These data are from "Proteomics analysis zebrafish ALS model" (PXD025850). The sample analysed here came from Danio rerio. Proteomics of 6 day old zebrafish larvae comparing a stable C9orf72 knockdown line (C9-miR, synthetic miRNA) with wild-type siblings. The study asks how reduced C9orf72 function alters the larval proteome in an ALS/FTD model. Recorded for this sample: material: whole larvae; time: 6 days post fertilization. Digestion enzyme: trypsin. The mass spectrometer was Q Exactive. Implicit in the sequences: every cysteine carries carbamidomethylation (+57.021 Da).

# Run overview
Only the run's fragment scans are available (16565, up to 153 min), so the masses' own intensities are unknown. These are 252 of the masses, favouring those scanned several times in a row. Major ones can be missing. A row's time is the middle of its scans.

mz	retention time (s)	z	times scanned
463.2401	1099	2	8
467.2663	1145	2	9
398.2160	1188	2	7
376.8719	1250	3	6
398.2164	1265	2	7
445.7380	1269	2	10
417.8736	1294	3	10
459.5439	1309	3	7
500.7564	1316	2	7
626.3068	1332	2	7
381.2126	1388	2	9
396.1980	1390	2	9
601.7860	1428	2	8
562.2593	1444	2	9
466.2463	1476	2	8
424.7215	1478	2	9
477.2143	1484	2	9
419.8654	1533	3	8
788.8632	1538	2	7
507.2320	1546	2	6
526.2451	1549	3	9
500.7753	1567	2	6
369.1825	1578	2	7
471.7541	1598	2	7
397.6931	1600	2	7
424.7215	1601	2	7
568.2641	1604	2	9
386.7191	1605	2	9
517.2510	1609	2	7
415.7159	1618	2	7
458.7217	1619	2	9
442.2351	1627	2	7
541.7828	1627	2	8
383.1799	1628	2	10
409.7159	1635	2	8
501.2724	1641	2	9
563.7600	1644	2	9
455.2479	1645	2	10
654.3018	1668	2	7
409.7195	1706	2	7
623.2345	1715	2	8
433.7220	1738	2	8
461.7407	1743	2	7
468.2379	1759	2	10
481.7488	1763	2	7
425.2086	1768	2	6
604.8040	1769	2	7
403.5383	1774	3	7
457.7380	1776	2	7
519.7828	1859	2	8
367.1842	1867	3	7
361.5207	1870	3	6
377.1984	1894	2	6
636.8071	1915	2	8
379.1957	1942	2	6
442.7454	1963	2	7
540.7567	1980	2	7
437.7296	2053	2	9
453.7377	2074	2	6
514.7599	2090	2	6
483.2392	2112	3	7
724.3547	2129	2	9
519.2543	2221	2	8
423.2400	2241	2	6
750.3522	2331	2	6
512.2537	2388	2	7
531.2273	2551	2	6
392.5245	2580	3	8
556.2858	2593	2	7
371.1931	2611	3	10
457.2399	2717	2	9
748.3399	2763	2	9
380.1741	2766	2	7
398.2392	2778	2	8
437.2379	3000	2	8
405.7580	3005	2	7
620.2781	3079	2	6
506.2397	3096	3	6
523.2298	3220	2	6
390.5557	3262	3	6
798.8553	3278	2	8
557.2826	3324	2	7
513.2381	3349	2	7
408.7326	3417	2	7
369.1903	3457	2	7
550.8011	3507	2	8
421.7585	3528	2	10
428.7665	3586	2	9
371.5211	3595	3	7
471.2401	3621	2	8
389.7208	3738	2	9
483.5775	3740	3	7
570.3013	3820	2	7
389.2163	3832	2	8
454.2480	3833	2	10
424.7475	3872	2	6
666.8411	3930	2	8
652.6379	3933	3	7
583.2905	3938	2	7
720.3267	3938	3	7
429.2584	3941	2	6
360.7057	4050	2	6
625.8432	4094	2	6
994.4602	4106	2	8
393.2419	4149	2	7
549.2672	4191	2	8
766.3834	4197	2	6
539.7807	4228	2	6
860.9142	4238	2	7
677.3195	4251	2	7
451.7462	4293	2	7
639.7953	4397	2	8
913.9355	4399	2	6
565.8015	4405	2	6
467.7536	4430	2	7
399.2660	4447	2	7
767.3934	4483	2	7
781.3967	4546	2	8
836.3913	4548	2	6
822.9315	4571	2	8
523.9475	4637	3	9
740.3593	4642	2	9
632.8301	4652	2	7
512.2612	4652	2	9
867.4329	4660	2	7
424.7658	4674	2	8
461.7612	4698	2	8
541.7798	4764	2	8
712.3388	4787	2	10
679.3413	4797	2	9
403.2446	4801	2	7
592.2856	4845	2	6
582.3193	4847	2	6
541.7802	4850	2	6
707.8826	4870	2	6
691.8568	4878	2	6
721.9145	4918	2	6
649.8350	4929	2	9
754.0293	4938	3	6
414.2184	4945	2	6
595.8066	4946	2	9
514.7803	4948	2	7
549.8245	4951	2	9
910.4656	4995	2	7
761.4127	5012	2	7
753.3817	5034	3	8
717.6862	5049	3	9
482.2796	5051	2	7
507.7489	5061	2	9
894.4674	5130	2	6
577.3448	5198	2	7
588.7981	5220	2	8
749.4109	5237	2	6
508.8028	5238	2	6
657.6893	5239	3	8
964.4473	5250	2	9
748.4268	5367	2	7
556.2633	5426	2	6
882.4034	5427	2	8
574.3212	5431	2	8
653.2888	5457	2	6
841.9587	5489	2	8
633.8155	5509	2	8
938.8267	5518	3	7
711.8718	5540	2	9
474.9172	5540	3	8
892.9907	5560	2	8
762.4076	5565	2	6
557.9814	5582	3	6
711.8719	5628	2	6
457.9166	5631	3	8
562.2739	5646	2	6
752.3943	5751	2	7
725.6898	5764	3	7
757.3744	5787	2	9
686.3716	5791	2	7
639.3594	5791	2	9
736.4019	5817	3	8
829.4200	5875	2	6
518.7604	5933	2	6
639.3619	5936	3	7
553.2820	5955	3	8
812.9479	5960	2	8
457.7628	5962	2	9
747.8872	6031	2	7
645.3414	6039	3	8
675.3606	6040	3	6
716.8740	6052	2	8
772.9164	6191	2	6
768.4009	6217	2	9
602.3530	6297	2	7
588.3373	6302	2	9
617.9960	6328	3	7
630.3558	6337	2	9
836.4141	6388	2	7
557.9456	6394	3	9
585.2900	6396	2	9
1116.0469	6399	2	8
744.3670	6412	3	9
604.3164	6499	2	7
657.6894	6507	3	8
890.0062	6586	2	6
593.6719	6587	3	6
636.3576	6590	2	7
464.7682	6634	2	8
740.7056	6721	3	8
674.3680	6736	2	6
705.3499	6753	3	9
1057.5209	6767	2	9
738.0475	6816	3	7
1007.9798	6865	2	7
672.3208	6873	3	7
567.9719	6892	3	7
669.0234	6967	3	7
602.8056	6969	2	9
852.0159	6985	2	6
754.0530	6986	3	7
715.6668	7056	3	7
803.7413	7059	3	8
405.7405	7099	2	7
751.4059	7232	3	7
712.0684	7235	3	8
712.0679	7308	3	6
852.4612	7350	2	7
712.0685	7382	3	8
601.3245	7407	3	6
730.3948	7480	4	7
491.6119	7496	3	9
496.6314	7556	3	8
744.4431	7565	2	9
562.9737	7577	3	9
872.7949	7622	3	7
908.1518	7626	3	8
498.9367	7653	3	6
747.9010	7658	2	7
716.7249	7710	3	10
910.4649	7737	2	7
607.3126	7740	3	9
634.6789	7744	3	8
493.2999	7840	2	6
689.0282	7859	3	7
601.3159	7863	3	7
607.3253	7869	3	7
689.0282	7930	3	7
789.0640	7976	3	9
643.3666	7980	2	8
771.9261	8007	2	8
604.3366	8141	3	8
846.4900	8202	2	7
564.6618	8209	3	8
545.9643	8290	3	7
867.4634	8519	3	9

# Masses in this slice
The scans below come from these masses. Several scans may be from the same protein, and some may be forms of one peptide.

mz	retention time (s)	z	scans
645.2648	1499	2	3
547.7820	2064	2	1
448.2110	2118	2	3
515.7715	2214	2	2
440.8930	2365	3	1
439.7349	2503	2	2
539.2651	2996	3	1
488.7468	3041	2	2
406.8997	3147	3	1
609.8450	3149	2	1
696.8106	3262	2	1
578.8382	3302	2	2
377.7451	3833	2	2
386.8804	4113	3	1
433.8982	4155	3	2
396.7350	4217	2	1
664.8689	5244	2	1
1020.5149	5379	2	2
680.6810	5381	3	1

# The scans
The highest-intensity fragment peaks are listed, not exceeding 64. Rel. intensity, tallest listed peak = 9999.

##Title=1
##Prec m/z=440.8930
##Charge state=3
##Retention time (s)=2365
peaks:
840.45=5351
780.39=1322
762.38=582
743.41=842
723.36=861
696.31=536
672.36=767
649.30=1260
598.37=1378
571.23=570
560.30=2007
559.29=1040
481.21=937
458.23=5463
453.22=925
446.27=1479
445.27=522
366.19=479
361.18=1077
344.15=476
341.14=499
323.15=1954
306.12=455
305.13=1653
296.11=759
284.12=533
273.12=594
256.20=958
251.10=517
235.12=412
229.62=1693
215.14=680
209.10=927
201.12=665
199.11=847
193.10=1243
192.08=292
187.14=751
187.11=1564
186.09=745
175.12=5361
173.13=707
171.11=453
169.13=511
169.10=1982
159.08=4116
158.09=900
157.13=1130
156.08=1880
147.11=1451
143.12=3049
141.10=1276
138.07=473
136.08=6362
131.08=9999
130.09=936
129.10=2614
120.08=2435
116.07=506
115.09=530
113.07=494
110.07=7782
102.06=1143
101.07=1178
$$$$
Explained peaks: immonium H = 110.07 | a2 = 131.08 | int. PA-CO = 141.10 | y1-NH3 = 158.09 | b2 = 159.08 | int. PA = 169.10 | int. TP-CO = 171.11 | y1 = 175.12 | int. AN = 186.09 | int. IT-CO = 187.14 | int. TP = 199.11 | int. AH = 209.10 | int. IT = 215.14 | y4++ = 229.62 | int. HP = 235.12 | b3 = 273.12 | int. PAD = 284.12 | int. NAH = 323.15 | b4 = 344.15 | y3 = 361.18 | a5 = 453.22 | y4 = 458.23 | b5 = 481.21 | y5 = 559.29 | b7 = 649.30 | y6 = 672.36 | y7 = 743.41 | b8 = 762.38 | y8 = 840.45
First choice: SANAHPAITPADR, probability 99%
From: TRPM8 channel-associated factor homolog (tcaf, A4IG42)

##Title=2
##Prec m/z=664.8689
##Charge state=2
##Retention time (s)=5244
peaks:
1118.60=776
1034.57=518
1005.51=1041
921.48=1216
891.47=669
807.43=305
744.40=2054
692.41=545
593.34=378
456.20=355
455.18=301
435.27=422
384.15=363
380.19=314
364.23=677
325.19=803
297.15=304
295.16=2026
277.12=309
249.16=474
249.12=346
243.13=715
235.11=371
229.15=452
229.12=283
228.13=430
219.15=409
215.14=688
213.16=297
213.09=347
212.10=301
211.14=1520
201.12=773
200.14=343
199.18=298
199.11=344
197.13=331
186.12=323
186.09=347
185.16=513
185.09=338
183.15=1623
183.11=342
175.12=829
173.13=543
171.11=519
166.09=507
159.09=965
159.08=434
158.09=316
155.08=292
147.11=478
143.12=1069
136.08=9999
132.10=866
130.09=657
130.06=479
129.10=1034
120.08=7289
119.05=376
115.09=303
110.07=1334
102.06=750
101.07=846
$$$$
Explained peaks: immonium F = 120.08 | y1-NH3 = 158.09 | y1 = 175.12 | a2 = 183.15 | b2 = 211.14 | int. PLN = 325.19 | y7 = 744.40 | y8 = 891.47 | y9 = 1005.51 | y10 = 1118.60
First choice: LPLNFPNSTGLR, probability 90%
From: a variant or close relative of Trans-1,2-dihydrobenzene-1,2-diol dehydrogenase (dhdh, Q642M9)

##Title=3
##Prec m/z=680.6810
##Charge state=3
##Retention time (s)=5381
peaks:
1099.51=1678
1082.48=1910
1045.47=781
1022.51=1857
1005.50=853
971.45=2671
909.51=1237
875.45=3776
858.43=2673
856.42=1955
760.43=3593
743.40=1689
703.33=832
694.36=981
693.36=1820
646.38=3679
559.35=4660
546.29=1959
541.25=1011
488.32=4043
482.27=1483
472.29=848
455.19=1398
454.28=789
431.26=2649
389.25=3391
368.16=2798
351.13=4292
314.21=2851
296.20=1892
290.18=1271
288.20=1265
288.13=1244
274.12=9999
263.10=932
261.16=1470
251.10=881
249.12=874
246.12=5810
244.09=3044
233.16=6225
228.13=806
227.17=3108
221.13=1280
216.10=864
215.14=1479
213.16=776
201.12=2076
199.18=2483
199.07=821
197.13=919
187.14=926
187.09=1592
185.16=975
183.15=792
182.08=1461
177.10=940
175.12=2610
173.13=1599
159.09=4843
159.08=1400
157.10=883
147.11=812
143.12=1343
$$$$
Explained peaks: b2 = 157.10 | y1 = 175.12 | int. GLG = 228.13 | y2 = 288.20 | int. VTI-H2O = 296.20 | int. VTI = 314.21 | y3 = 389.25 | y4 = 488.32 | y5 = 559.35 | y6 = 646.38 | b8 = 743.40 | y7 = 760.43 | y8-NH3 = 858.43 | y8 = 875.45 | y9-NH3 = 1005.50 | y9 = 1022.51
First choice: VGLGSSIESSTFDNSAVTIR, probability 99%
From: Alpha-2-macroglobulin (a2m2h, A0A8M1QLT2)

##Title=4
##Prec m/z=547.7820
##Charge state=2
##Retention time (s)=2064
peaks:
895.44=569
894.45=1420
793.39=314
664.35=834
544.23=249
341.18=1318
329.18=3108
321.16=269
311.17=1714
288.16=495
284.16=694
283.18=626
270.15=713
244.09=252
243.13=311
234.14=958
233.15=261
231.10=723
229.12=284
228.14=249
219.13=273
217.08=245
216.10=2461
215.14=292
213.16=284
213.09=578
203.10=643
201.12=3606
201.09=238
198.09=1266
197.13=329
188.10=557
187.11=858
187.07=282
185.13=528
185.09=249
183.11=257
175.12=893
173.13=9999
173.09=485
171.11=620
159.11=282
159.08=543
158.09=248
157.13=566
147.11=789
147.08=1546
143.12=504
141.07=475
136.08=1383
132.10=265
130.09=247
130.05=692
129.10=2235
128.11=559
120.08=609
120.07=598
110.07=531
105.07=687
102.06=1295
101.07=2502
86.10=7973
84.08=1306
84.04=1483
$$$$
Explained peaks: immonium E-H2O = 84.04 | immonium K-NH3 = 84.08 | immonium E = 102.06 | y1-H2O = 129.10 | y1-NH3 = 130.09 | y1 = 147.11 | a2 = 173.13 | b2-H2O = 183.11 | b2 = 201.12 | y2 = 234.14 | int. TVS-H2O = 270.15 | b3-H2O = 284.16 | int. TVS = 288.16 | y6 = 664.35 | y7 = 793.39 | y8 = 894.45
First choice: TVTETETVSK, probability 99%
From: Keratin 99 (krt99, A0A8M1N4Z2) (or a close relative)

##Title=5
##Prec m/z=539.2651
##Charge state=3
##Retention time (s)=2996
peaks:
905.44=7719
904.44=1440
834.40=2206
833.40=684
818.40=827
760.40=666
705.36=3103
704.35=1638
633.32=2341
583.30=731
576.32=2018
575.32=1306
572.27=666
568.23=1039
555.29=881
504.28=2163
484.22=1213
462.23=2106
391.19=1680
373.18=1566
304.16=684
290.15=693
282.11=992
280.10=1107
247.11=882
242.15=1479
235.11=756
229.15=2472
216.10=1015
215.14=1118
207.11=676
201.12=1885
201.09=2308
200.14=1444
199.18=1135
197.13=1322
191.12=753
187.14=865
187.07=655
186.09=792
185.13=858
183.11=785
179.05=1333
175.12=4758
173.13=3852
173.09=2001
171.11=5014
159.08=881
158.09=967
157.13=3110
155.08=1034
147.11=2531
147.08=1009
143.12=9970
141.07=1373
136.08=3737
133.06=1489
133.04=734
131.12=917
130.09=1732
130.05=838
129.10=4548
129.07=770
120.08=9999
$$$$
Explained peaks: immonium F = 120.08 | y1-NH3 = 158.09 | y1 = 175.12 | a2 = 191.12 | y2 = 290.15 | y3-H2O = 373.18 | y3 = 391.19 | b4 = 484.22 | y4 = 504.28 | b5 = 583.30 | y5 = 633.32 | y7 = 818.40
First choice: FAQHVSQGQELTDR, probability 98%
From: TRPM8 channel-associated factor homolog (tcaf, A4IG42)
Likely co-fragmented peptide: AVAEELSAER, 2+, precursor 537.78. Ions: b2 = 171.11 | b3 = 242.15 | y2 = 304.16 | y4 = 462.23 | y5 = 575.32 | y6 = 704.35 | y7 = 833.40 | y8 = 904.44

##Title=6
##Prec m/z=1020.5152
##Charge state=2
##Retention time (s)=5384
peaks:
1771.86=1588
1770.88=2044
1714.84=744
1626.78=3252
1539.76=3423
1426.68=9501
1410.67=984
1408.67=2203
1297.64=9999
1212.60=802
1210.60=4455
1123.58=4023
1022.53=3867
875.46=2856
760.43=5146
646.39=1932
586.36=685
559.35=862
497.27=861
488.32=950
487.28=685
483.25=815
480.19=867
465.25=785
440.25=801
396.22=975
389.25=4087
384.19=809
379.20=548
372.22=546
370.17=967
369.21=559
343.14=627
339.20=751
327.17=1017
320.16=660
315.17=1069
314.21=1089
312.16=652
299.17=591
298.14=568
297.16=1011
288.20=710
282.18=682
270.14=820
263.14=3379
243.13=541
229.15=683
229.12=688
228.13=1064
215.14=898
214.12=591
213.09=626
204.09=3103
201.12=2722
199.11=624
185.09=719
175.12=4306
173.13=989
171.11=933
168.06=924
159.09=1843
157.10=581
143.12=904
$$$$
Same neutral mass as scan 3, at another charge and at about the same time. Recurring here: that scan's y2, y3, y4, y5, y6, y7, y8 and y9.
Explained peaks: int. GL-CO = 143.12 | b2 = 157.10 | int. GL = 171.11 | int. SI-CO = 173.13 | y1 = 175.12 | int. SI = 201.12 | int. TI = 215.14 | int. GLG = 228.13 | int. IE = 243.13 | y2 = 288.20 | int. VTI = 314.21 | int. GLGS = 315.17 | y3-NH3 = 372.22 | y3 = 389.25 | b5-H2O = 396.22 | b6-H2O = 483.25 | y4 = 488.32 | y5 = 559.35 | y6 = 646.39 | y7 = 760.43 | y8 = 875.46 | y9 = 1022.53 | y10 = 1123.58 | y11 = 1210.60 | y12 = 1297.64 | y13-H2O = 1408.67 | y13 = 1426.68 | y14 = 1539.76 | y15 = 1626.78
First choice: VGLGSSIESSTFDNSAVTIR, probability 99%
From: Alpha-2-macroglobulin (a2m2h, A0A8M1QLT2)

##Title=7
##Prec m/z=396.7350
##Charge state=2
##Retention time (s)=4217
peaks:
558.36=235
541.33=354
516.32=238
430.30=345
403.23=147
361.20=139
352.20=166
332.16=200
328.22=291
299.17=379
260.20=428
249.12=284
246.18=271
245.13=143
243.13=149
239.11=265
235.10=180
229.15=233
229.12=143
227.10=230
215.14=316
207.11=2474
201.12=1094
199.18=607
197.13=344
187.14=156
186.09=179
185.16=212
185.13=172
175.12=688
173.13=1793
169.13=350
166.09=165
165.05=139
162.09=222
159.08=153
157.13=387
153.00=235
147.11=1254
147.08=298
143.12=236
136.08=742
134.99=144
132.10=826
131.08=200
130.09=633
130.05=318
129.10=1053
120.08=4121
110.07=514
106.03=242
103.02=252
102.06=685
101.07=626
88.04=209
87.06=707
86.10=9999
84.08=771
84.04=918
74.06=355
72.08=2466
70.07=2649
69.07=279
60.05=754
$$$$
Explained peaks: a1 = 60.05 | immonium Q-NH3 = 84.04 | immonium K-NH3 = 84.08 | immonium L/I = 86.10 | immonium Q = 101.07 | immonium F = 120.08 | y1-H2O = 129.10 | y1-NH3 = 130.09 | y1 = 147.11 | int. QG = 186.09 | a2 = 207.11 | b2 = 235.10 | y2 = 260.20 | int. QGL = 299.17 | y4 = 430.30 | y5-NH3 = 541.33 | y5 = 558.36
First choice: SFQGLLK, probability 50%
From: CKLF-like MARVEL transmembrane domain-containing 7 (cmtm7, F1RD97), if the peptide is right

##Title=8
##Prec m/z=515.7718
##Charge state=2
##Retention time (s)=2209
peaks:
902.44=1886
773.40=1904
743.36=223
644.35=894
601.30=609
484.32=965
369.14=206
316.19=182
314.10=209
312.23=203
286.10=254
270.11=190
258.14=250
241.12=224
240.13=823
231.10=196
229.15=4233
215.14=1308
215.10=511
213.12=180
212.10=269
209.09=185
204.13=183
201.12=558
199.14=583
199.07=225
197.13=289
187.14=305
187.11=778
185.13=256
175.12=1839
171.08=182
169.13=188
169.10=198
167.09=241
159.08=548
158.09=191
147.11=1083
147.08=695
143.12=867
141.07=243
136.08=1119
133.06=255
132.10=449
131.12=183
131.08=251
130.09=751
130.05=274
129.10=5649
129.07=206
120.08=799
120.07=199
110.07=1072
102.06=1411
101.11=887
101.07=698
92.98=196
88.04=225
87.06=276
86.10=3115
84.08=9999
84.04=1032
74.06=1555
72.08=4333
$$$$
Explained peaks: immonium V = 72.08 | immonium E-H2O = 84.04 | immonium K-NH3 = 84.08 | immonium L/I = 86.10 | a1 = 101.11 | immonium E = 102.06 | y1-NH3 = 158.09 | y1 = 175.12 | b2-H2O = 240.13 | b2-NH3 = 241.12 | b2 = 258.14 | y4 = 484.32 | y5 = 644.35 | y6 = 773.40 | y7 = 902.44
First choice: KEECPVIR, probability 99%
From: Protein disulfide-isomerase (p4hb, A0A0R4IPV5)

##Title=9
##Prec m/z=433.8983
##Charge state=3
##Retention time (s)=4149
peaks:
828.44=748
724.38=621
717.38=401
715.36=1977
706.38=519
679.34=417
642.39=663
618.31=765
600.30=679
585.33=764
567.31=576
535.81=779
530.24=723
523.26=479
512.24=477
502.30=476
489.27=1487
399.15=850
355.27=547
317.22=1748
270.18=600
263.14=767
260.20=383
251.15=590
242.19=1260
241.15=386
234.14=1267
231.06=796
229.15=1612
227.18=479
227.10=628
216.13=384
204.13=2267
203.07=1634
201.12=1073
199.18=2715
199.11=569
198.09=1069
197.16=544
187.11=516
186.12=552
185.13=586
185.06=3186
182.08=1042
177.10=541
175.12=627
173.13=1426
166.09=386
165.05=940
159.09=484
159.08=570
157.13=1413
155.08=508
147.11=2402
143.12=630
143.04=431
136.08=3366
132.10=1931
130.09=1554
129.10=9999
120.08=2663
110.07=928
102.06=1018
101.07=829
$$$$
Explained peaks: immonium E = 102.06 | y1-H2O = 129.10 | y1-NH3 = 130.09 | y1 = 147.11 | y2-H2O = 186.12 | y2-NH3 = 187.11 | a2 = 203.07 | y2 = 204.13 | b2 = 231.06 | y3 = 317.22 | int. LKL = 355.27 | int. PEGD = 399.15 | y5 = 489.27 | int. PEGDL = 512.24 | b5-H2O = 567.31 | b5 = 585.33 | y6-H2O = 600.30 | y6 = 618.31 | y7 = 715.36 | y8 = 828.44
First choice: DDLKLPEGDLGK, probability 99%
From: Eukaryotic translation initiation factor 5A-2 isoform X1 (eif5a2, A0AC58GMW1)

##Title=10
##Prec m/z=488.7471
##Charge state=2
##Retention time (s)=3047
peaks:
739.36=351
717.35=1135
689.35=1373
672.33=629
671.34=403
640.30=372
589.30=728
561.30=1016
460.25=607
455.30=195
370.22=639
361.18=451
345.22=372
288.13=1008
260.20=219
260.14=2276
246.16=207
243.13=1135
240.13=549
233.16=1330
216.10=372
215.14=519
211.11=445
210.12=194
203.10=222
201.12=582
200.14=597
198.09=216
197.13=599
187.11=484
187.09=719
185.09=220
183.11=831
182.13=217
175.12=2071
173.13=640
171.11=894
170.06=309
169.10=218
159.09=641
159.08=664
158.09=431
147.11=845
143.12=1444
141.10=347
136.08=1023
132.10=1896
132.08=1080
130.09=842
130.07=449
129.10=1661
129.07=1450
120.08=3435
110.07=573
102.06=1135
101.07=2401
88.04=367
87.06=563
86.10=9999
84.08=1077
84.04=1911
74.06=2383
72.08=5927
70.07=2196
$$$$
Explained peaks: nothing assigned
First choice: unassigned

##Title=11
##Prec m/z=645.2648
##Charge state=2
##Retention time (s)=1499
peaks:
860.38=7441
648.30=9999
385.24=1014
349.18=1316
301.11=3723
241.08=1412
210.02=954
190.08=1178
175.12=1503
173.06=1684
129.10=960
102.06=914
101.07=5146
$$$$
Explained peaks: immonium Q = 101.07 | immonium E = 102.06 | b2 = 173.06 | y1 = 175.12 | b3 = 301.11 | y3 = 349.18 | y6 = 648.30 | y8 = 860.38
First choice: DGQEPDPSDSSR, probability 99%
From: Leukotriene A(4) hydrolase (lta4h, Q6NUX4)

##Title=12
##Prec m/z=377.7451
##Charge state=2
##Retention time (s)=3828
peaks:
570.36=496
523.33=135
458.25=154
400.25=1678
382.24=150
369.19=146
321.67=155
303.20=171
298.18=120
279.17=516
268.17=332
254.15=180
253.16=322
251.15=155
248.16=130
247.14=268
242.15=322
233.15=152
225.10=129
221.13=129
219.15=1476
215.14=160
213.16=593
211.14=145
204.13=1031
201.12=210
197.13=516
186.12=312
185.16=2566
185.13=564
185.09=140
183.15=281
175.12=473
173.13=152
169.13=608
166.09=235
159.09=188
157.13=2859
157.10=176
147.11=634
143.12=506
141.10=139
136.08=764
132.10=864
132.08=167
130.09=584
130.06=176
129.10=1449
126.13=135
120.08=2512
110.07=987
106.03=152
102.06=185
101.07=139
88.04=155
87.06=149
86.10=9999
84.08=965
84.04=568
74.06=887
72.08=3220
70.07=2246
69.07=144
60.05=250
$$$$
Explained peaks: immonium P = 70.07 | immonium V = 72.08 | immonium K-NH3 = 84.08 | immonium L/I = 86.10 | y1-H2O = 129.10 | y1-NH3 = 130.09 | y1 = 147.11 | int. VG = 157.10 | a2 = 157.13 | int. PV-CO = 169.13 | int. LP-CO = 183.15 | b2 = 185.13 | y2-H2O = 186.12 | int. PV = 197.13 | y2 = 204.13 | int. LP = 211.14 | b3 = 242.15 | int. PVG = 254.15 | int. GLP = 268.17 | y3 = 303.20 | y4-H2O = 382.24 | y4 = 400.25 | y6 = 570.36
First choice: ALGLPVGK, probability 99%
From: Retinal guanylyl cyclase 1 isoform X1 (gucy2d, A0AC58JH69)

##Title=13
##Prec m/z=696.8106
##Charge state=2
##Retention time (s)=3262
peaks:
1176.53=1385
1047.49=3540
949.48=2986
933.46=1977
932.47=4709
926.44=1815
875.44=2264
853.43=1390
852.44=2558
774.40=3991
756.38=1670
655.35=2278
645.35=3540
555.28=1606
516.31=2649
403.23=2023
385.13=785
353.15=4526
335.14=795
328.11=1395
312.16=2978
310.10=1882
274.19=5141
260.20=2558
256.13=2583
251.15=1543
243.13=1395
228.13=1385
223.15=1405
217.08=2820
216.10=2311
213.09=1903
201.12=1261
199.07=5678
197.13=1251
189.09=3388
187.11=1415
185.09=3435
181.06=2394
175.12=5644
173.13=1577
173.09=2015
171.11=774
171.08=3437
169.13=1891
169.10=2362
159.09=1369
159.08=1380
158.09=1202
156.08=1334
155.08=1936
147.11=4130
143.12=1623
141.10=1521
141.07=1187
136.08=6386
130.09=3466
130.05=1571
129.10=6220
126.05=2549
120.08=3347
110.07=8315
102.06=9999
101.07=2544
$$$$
Explained peaks: a1 = 102.06 | y1-NH3 = 158.09 | y1 = 175.12 | a2 = 189.09 | b2-H2O = 199.07 | b2 = 217.08 | y2 = 274.19 | b3-H2O = 328.11 | y3 = 403.23 | y4 = 516.31 | y5 = 645.35 | y6-H2O = 756.38 | y6 = 774.40 | y7 = 875.44 | y8 = 932.47 | y9 = 1047.49 | y10 = 1176.53
First choice: ESEDGTEELEVR, probability 99%
From: Gephyrin (gphna, A0A8M9PE84)

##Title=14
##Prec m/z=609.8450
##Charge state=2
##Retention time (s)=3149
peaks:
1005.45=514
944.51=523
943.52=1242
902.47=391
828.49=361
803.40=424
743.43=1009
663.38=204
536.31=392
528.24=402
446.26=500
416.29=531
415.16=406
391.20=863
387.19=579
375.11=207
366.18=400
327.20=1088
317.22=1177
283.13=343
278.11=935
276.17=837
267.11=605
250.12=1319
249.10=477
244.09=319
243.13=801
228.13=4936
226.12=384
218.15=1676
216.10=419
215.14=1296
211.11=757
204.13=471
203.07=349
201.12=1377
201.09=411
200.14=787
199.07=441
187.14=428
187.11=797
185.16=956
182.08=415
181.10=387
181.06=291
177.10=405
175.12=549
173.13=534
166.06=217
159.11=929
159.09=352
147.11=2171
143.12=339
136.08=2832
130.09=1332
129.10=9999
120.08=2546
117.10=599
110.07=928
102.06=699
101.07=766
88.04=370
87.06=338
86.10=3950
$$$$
Explained peaks: immonium L/I = 86.10 | immonium N = 87.06 | immonium D = 88.04 | immonium F = 120.08 | y1-H2O = 129.10 | y1-NH3 = 130.09 | y1 = 147.11 | y2-H2O = 200.14 | y2-NH3 = 201.12 | y2 = 218.15 | b2 = 276.17 | y3 = 317.22 | int. NIV = 327.20 | b3 = 391.20 | int. DNAN = 415.16 | y4 = 416.29 | y10++ = 536.31 | b7 = 803.40 | y8 = 828.49 | b8 = 902.47 | y9 = 943.52
First choice: FKDNANIVVAK, probability 99%
From: Protein disulfide-isomerase (p4hb, A0A0R4IPV5)

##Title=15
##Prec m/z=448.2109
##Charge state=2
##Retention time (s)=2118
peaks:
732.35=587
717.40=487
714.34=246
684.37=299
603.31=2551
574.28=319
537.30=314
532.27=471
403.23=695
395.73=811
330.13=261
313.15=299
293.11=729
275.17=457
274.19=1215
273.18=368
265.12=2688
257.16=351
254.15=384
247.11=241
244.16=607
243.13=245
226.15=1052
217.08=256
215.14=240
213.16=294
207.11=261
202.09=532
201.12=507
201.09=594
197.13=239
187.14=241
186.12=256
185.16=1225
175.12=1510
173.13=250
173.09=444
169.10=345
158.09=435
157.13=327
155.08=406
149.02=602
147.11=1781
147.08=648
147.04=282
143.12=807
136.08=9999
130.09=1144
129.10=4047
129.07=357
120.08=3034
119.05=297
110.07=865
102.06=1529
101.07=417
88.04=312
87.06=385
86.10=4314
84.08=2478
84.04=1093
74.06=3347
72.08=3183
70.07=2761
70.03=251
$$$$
Explained peaks: immonium V = 72.08 | immonium E-H2O = 84.04 | immonium E = 102.06 | immonium Y = 136.08 | y1-NH3 = 158.09 | y1 = 175.12 | y2-NH3 = 257.16 | a2 = 265.12 | y2 = 274.19 | b2 = 293.11 | int. EAE = 330.13 | y3 = 403.23 | y4 = 532.27 | y5 = 603.31 | y6-H2O = 714.34 | y6 = 732.35
First choice: YEAEEVR, probability 99%
From: Trans-1,2-dihydrobenzene-1,2-diol dehydrogenase (dhdh, Q642M9)

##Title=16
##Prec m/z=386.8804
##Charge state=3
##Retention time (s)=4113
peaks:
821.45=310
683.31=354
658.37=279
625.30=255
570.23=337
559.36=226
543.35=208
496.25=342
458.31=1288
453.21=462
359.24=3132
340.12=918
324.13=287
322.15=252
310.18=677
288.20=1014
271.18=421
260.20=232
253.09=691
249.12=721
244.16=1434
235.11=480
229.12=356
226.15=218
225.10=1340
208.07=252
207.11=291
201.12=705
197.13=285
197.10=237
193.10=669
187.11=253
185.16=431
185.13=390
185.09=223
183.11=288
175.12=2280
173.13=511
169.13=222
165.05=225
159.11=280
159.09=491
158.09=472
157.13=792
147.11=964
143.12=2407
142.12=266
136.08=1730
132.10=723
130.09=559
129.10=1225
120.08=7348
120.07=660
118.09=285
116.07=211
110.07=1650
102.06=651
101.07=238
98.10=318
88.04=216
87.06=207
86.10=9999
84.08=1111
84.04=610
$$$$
Explained peaks: immonium L/I = 86.10 | immonium D = 88.04 | immonium H = 110.07 | immonium F = 120.08 | int. AL-CO = 157.13 | y1-NH3 = 158.09 | a2 = 173.13 | y1 = 175.12 | b2-H2O = 183.11 | int. AL = 185.13 | int. SH-CO = 197.10 | b2 = 201.12 | int. SH = 225.10 | int. FT = 249.12 | int. HD = 253.09 | y2-NH3 = 271.18 | y2 = 288.20 | int. SHD = 340.12 | y3 = 359.24 | b4 = 453.21 | y4 = 458.31 | y5 = 559.36 | b6-H2O = 683.31 | y7 = 821.45
First choice: ISHDFTVALR, probability 99%
From: Trans-1,2-dihydrobenzene-1,2-diol dehydrogenase (dhdh, Q642M9)

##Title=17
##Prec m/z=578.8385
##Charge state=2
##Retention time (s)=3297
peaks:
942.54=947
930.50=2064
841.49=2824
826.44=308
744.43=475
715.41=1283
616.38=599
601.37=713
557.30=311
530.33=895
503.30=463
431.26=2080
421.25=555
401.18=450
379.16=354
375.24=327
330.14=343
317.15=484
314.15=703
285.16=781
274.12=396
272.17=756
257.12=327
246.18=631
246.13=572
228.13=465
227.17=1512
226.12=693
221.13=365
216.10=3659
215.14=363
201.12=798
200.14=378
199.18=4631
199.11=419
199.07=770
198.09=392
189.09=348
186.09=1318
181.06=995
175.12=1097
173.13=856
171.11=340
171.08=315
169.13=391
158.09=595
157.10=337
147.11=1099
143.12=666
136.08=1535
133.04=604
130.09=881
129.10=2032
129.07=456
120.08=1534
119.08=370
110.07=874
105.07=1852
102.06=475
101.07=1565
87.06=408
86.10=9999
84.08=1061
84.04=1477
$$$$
Explained peaks: immonium Q-NH3 = 84.04 | immonium K-NH3 = 84.08 | immonium L/I = 86.10 | immonium N = 87.06 | immonium Q = 101.07 | y1-H2O = 129.10 | y1-NH3 = 130.09 | y1 = 147.11 | a2 = 199.18 | b2 = 227.17 | int. AVG = 228.13 | y2 = 246.18 | int. NAV = 285.16 | int. QNA = 314.15 | int. SQN = 330.14 | int. SQNA = 401.18 | y4 = 431.26 | y5 = 530.33 | y6 = 601.37 | y7 = 715.41 | y8-NH3 = 826.44 | y9 = 930.50
First choice: LLSQNAVGQVK, probability 99%
From: Trans-1,2-dihydrobenzene-1,2-diol dehydrogenase (dhdh, Q642M9)

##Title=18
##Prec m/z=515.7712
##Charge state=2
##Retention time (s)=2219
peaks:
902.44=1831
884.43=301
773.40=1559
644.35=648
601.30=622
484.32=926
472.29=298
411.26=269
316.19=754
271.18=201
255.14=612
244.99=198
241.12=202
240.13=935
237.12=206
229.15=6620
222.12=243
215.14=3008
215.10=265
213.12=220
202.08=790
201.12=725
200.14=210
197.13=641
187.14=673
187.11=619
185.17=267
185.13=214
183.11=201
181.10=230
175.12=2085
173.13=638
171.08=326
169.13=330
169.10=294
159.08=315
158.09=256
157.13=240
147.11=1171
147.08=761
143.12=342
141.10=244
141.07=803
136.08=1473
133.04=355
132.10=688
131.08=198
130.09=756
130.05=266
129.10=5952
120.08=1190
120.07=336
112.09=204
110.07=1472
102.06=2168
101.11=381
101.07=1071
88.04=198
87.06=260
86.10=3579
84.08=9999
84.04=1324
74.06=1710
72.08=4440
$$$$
Same precursor as scan 8 and at about the same time. The peaks in common include that scan's y1, y4, y5, y6 and y7.
Explained peaks: immonium V = 72.08 | immonium E-H2O = 84.04 | immonium K-NH3 = 84.08 | immonium L/I = 86.10 | a1 = 101.11 | immonium E = 102.06 | immonium R-NH3 = 112.09 | immonium C(cam) = 133.04 | y1-NH3 = 158.09 | y1 = 175.12 | b2-H2O = 240.13 | b2-NH3 = 241.12 | y2-NH3 = 271.18 | y4 = 484.32 | y5 = 644.35 | y6 = 773.40 | y7-H2O = 884.43 | y7 = 902.44
First choice: KEECPVIR, probability 99%
From: Protein disulfide-isomerase (p4hb, A0A0R4IPV5)

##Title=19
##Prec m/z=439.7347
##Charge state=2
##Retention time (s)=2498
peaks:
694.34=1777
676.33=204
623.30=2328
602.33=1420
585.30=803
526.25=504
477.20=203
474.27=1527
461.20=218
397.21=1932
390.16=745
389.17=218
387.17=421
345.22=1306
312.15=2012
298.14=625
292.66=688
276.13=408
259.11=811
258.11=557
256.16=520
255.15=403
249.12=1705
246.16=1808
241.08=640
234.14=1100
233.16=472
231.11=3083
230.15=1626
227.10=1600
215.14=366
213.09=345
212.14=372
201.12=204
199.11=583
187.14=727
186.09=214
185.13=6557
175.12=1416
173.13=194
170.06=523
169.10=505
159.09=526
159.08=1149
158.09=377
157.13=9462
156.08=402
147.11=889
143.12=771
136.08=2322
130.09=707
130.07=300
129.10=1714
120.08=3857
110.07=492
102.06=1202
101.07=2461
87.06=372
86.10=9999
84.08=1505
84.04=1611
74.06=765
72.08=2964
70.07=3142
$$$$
Explained peaks: immonium P = 70.07 | immonium E-H2O = 84.04 | immonium K-NH3 = 84.08 | immonium L/I = 86.10 | immonium E = 102.06 | y1-H2O = 129.10 | y1-NH3 = 130.09 | immonium Y = 136.08 | y1 = 147.11 | a2 = 157.13 | int. AP = 169.10 | b2 = 185.13 | int. PE-CO = 199.11 | int. PE = 227.10 | y2 = 234.14 | b3 = 256.16 | int. APE = 298.14 | y5++ = 312.15 | int. PEY = 390.16 | y3 = 397.21 | int. APEY = 461.20 | int. PEYS = 477.20 | y4 = 526.25 | y5 = 623.30 | y6-H2O = 676.33 | y6 = 694.34
First choice: ALAPEYSK, probability 99%
From: Protein disulfide-isomerase (p4hb, A0A0R4IPV5)

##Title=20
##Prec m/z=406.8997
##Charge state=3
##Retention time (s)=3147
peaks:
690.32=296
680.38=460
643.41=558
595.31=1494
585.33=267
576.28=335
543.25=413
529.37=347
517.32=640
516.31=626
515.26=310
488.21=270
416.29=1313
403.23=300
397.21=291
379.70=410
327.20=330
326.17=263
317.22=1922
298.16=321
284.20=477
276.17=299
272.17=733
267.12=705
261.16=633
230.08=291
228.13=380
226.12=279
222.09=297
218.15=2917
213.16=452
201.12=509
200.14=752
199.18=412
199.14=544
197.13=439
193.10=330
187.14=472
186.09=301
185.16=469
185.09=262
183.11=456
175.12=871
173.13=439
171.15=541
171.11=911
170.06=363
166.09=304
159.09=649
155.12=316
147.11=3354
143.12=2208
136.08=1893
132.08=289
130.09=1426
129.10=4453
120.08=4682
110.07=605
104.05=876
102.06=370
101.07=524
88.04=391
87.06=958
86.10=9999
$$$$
Same neutral mass as scan 14, in a different charge state and at about the same time. Shared peaks include that scan's b2, y1, y2, y3 and y4.
Explained peaks: immonium L/I = 86.10 | immonium N = 87.06 | immonium D = 88.04 | immonium F = 120.08 | y1-H2O = 129.10 | y1-NH3 = 130.09 | int. VA-CO = 143.12 | y1 = 147.11 | int. VA = 171.11 | int. VV-CO = 171.15 | int. IV-CO = 185.16 | int. NA = 186.09 | int. VV = 199.14 | y2-H2O = 200.14 | y2-NH3 = 201.12 | int. IV = 213.16 | y2 = 218.15 | int. NI = 228.13 | int. DN = 230.08 | b2 = 276.17 | y3 = 317.22 | int. NIV = 327.20 | y4 = 416.29 | b4-NH3 = 488.21 | y5 = 529.37 | b5 = 576.28 | y6 = 643.41 | b6 = 690.32
First choice: FKDNANIVVAK, probability 99%
From: Protein disulfide-isomerase (p4hb, A0A0R4IPV5)

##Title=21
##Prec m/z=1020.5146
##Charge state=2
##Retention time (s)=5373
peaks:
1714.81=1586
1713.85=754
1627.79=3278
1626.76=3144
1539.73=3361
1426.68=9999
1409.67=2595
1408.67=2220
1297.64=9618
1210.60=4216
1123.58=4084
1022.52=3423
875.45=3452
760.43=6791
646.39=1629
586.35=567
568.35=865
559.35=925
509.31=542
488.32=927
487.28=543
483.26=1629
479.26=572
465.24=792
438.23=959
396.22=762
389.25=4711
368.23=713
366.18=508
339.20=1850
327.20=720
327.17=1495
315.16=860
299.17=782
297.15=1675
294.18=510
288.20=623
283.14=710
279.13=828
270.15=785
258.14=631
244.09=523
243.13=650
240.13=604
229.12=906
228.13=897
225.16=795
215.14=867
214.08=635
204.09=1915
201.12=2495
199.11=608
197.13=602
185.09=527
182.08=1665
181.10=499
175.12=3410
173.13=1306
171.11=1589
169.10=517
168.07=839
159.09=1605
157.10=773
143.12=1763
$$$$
Same precursor as scan 6 and at about the same time. Shared peaks include that scan's y6, y7, y8, y9, y10, y11, y12 and y13.
Explained peaks: int. GL-CO = 143.12 | b2 = 157.10 | int. GL = 171.11 | int. SI-CO = 173.13 | y1 = 175.12 | int. TI-H2O = 197.13 | int. SI = 201.12 | int. TI = 215.14 | int. GLG = 228.13 | int. LGS-H2O = 240.13 | int. IE = 243.13 | int. LGS = 258.14 | y2 = 288.20 | int. GLGS = 315.16 | b4 = 327.20 | y3 = 389.25 | b5-H2O = 396.22 | b6-H2O = 483.26 | y4 = 488.32 | y5 = 559.35 | y6 = 646.39 | y7 = 760.43 | y8 = 875.45 | y9 = 1022.52 | y10 = 1123.58 | y11 = 1210.60 | y12 = 1297.64 | y13-H2O = 1408.67 | y13-H2O isotope = 1409.67 | y13 = 1426.68
First choice: VGLGSSIESSTFDNSAVTIR, probability 99%
From: Alpha-2-macroglobulin (a2m2h, A0A8M1QLT2)

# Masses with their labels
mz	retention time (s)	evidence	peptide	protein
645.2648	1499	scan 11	DGQEPDPSDSSR	lta4h
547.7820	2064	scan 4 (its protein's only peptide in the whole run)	TVTETETVSK	krt99 (or a close relative) (rests on one peptide)
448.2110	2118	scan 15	YEAEEVR	dhdh
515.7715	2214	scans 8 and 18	KEECPVIR	p4hb
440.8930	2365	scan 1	SANAHPAITPADR	tcaf
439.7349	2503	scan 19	ALAPEYSK	p4hb
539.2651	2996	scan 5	FAQHVSQGQELTDR	tcaf
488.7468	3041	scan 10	no label	-
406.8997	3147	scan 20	FKDNANIVVAK	p4hb
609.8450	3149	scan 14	FKDNANIVVAK	p4hb
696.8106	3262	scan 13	ESEDGTEELEVR	gphna
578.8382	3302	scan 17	LLSQNAVGQVK	dhdh
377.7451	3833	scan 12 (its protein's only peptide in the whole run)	ALGLPVGK	gucy2d (rests on one peptide)
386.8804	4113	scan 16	ISHDFTVALR	dhdh
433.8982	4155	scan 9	DDLKLPEGDLGK	eif5a2
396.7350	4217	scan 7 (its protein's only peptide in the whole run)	SFQGLLK (uncertain)	cmtm7, if the peptide is right (rests on one peptide)
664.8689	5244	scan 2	LPLNFPNSTGLR	a variant or close relative of dhdh
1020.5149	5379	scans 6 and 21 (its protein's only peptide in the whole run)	VGLGSSIESSTFDNSAVTIR	a2m2h (rests on one peptide)
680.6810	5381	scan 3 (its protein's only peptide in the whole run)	VGLGSSIESSTFDNSAVTIR	a2m2h (rests on one peptide)

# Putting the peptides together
- Scans 1 and 5: 2 peptides of TRPM8 channel-associated factor homolog (tcaf, A4IG42). These scans cover residues 421-434 and 792-804 of its 912 residues.
- Scans 2, 15, 16 and 17: 4 peptides of Trans-1,2-dihydrobenzene-1,2-diol dehydrogenase (dhdh, Q642M9) or of its close relatives.
- Scans 8, 14, 18, 19 and 20: 3 peptides of Protein disulfide-isomerase (p4hb, A0A0R4IPV5). These scans cover residues 56-63, 307-314 and 412-422 of its 509 residues.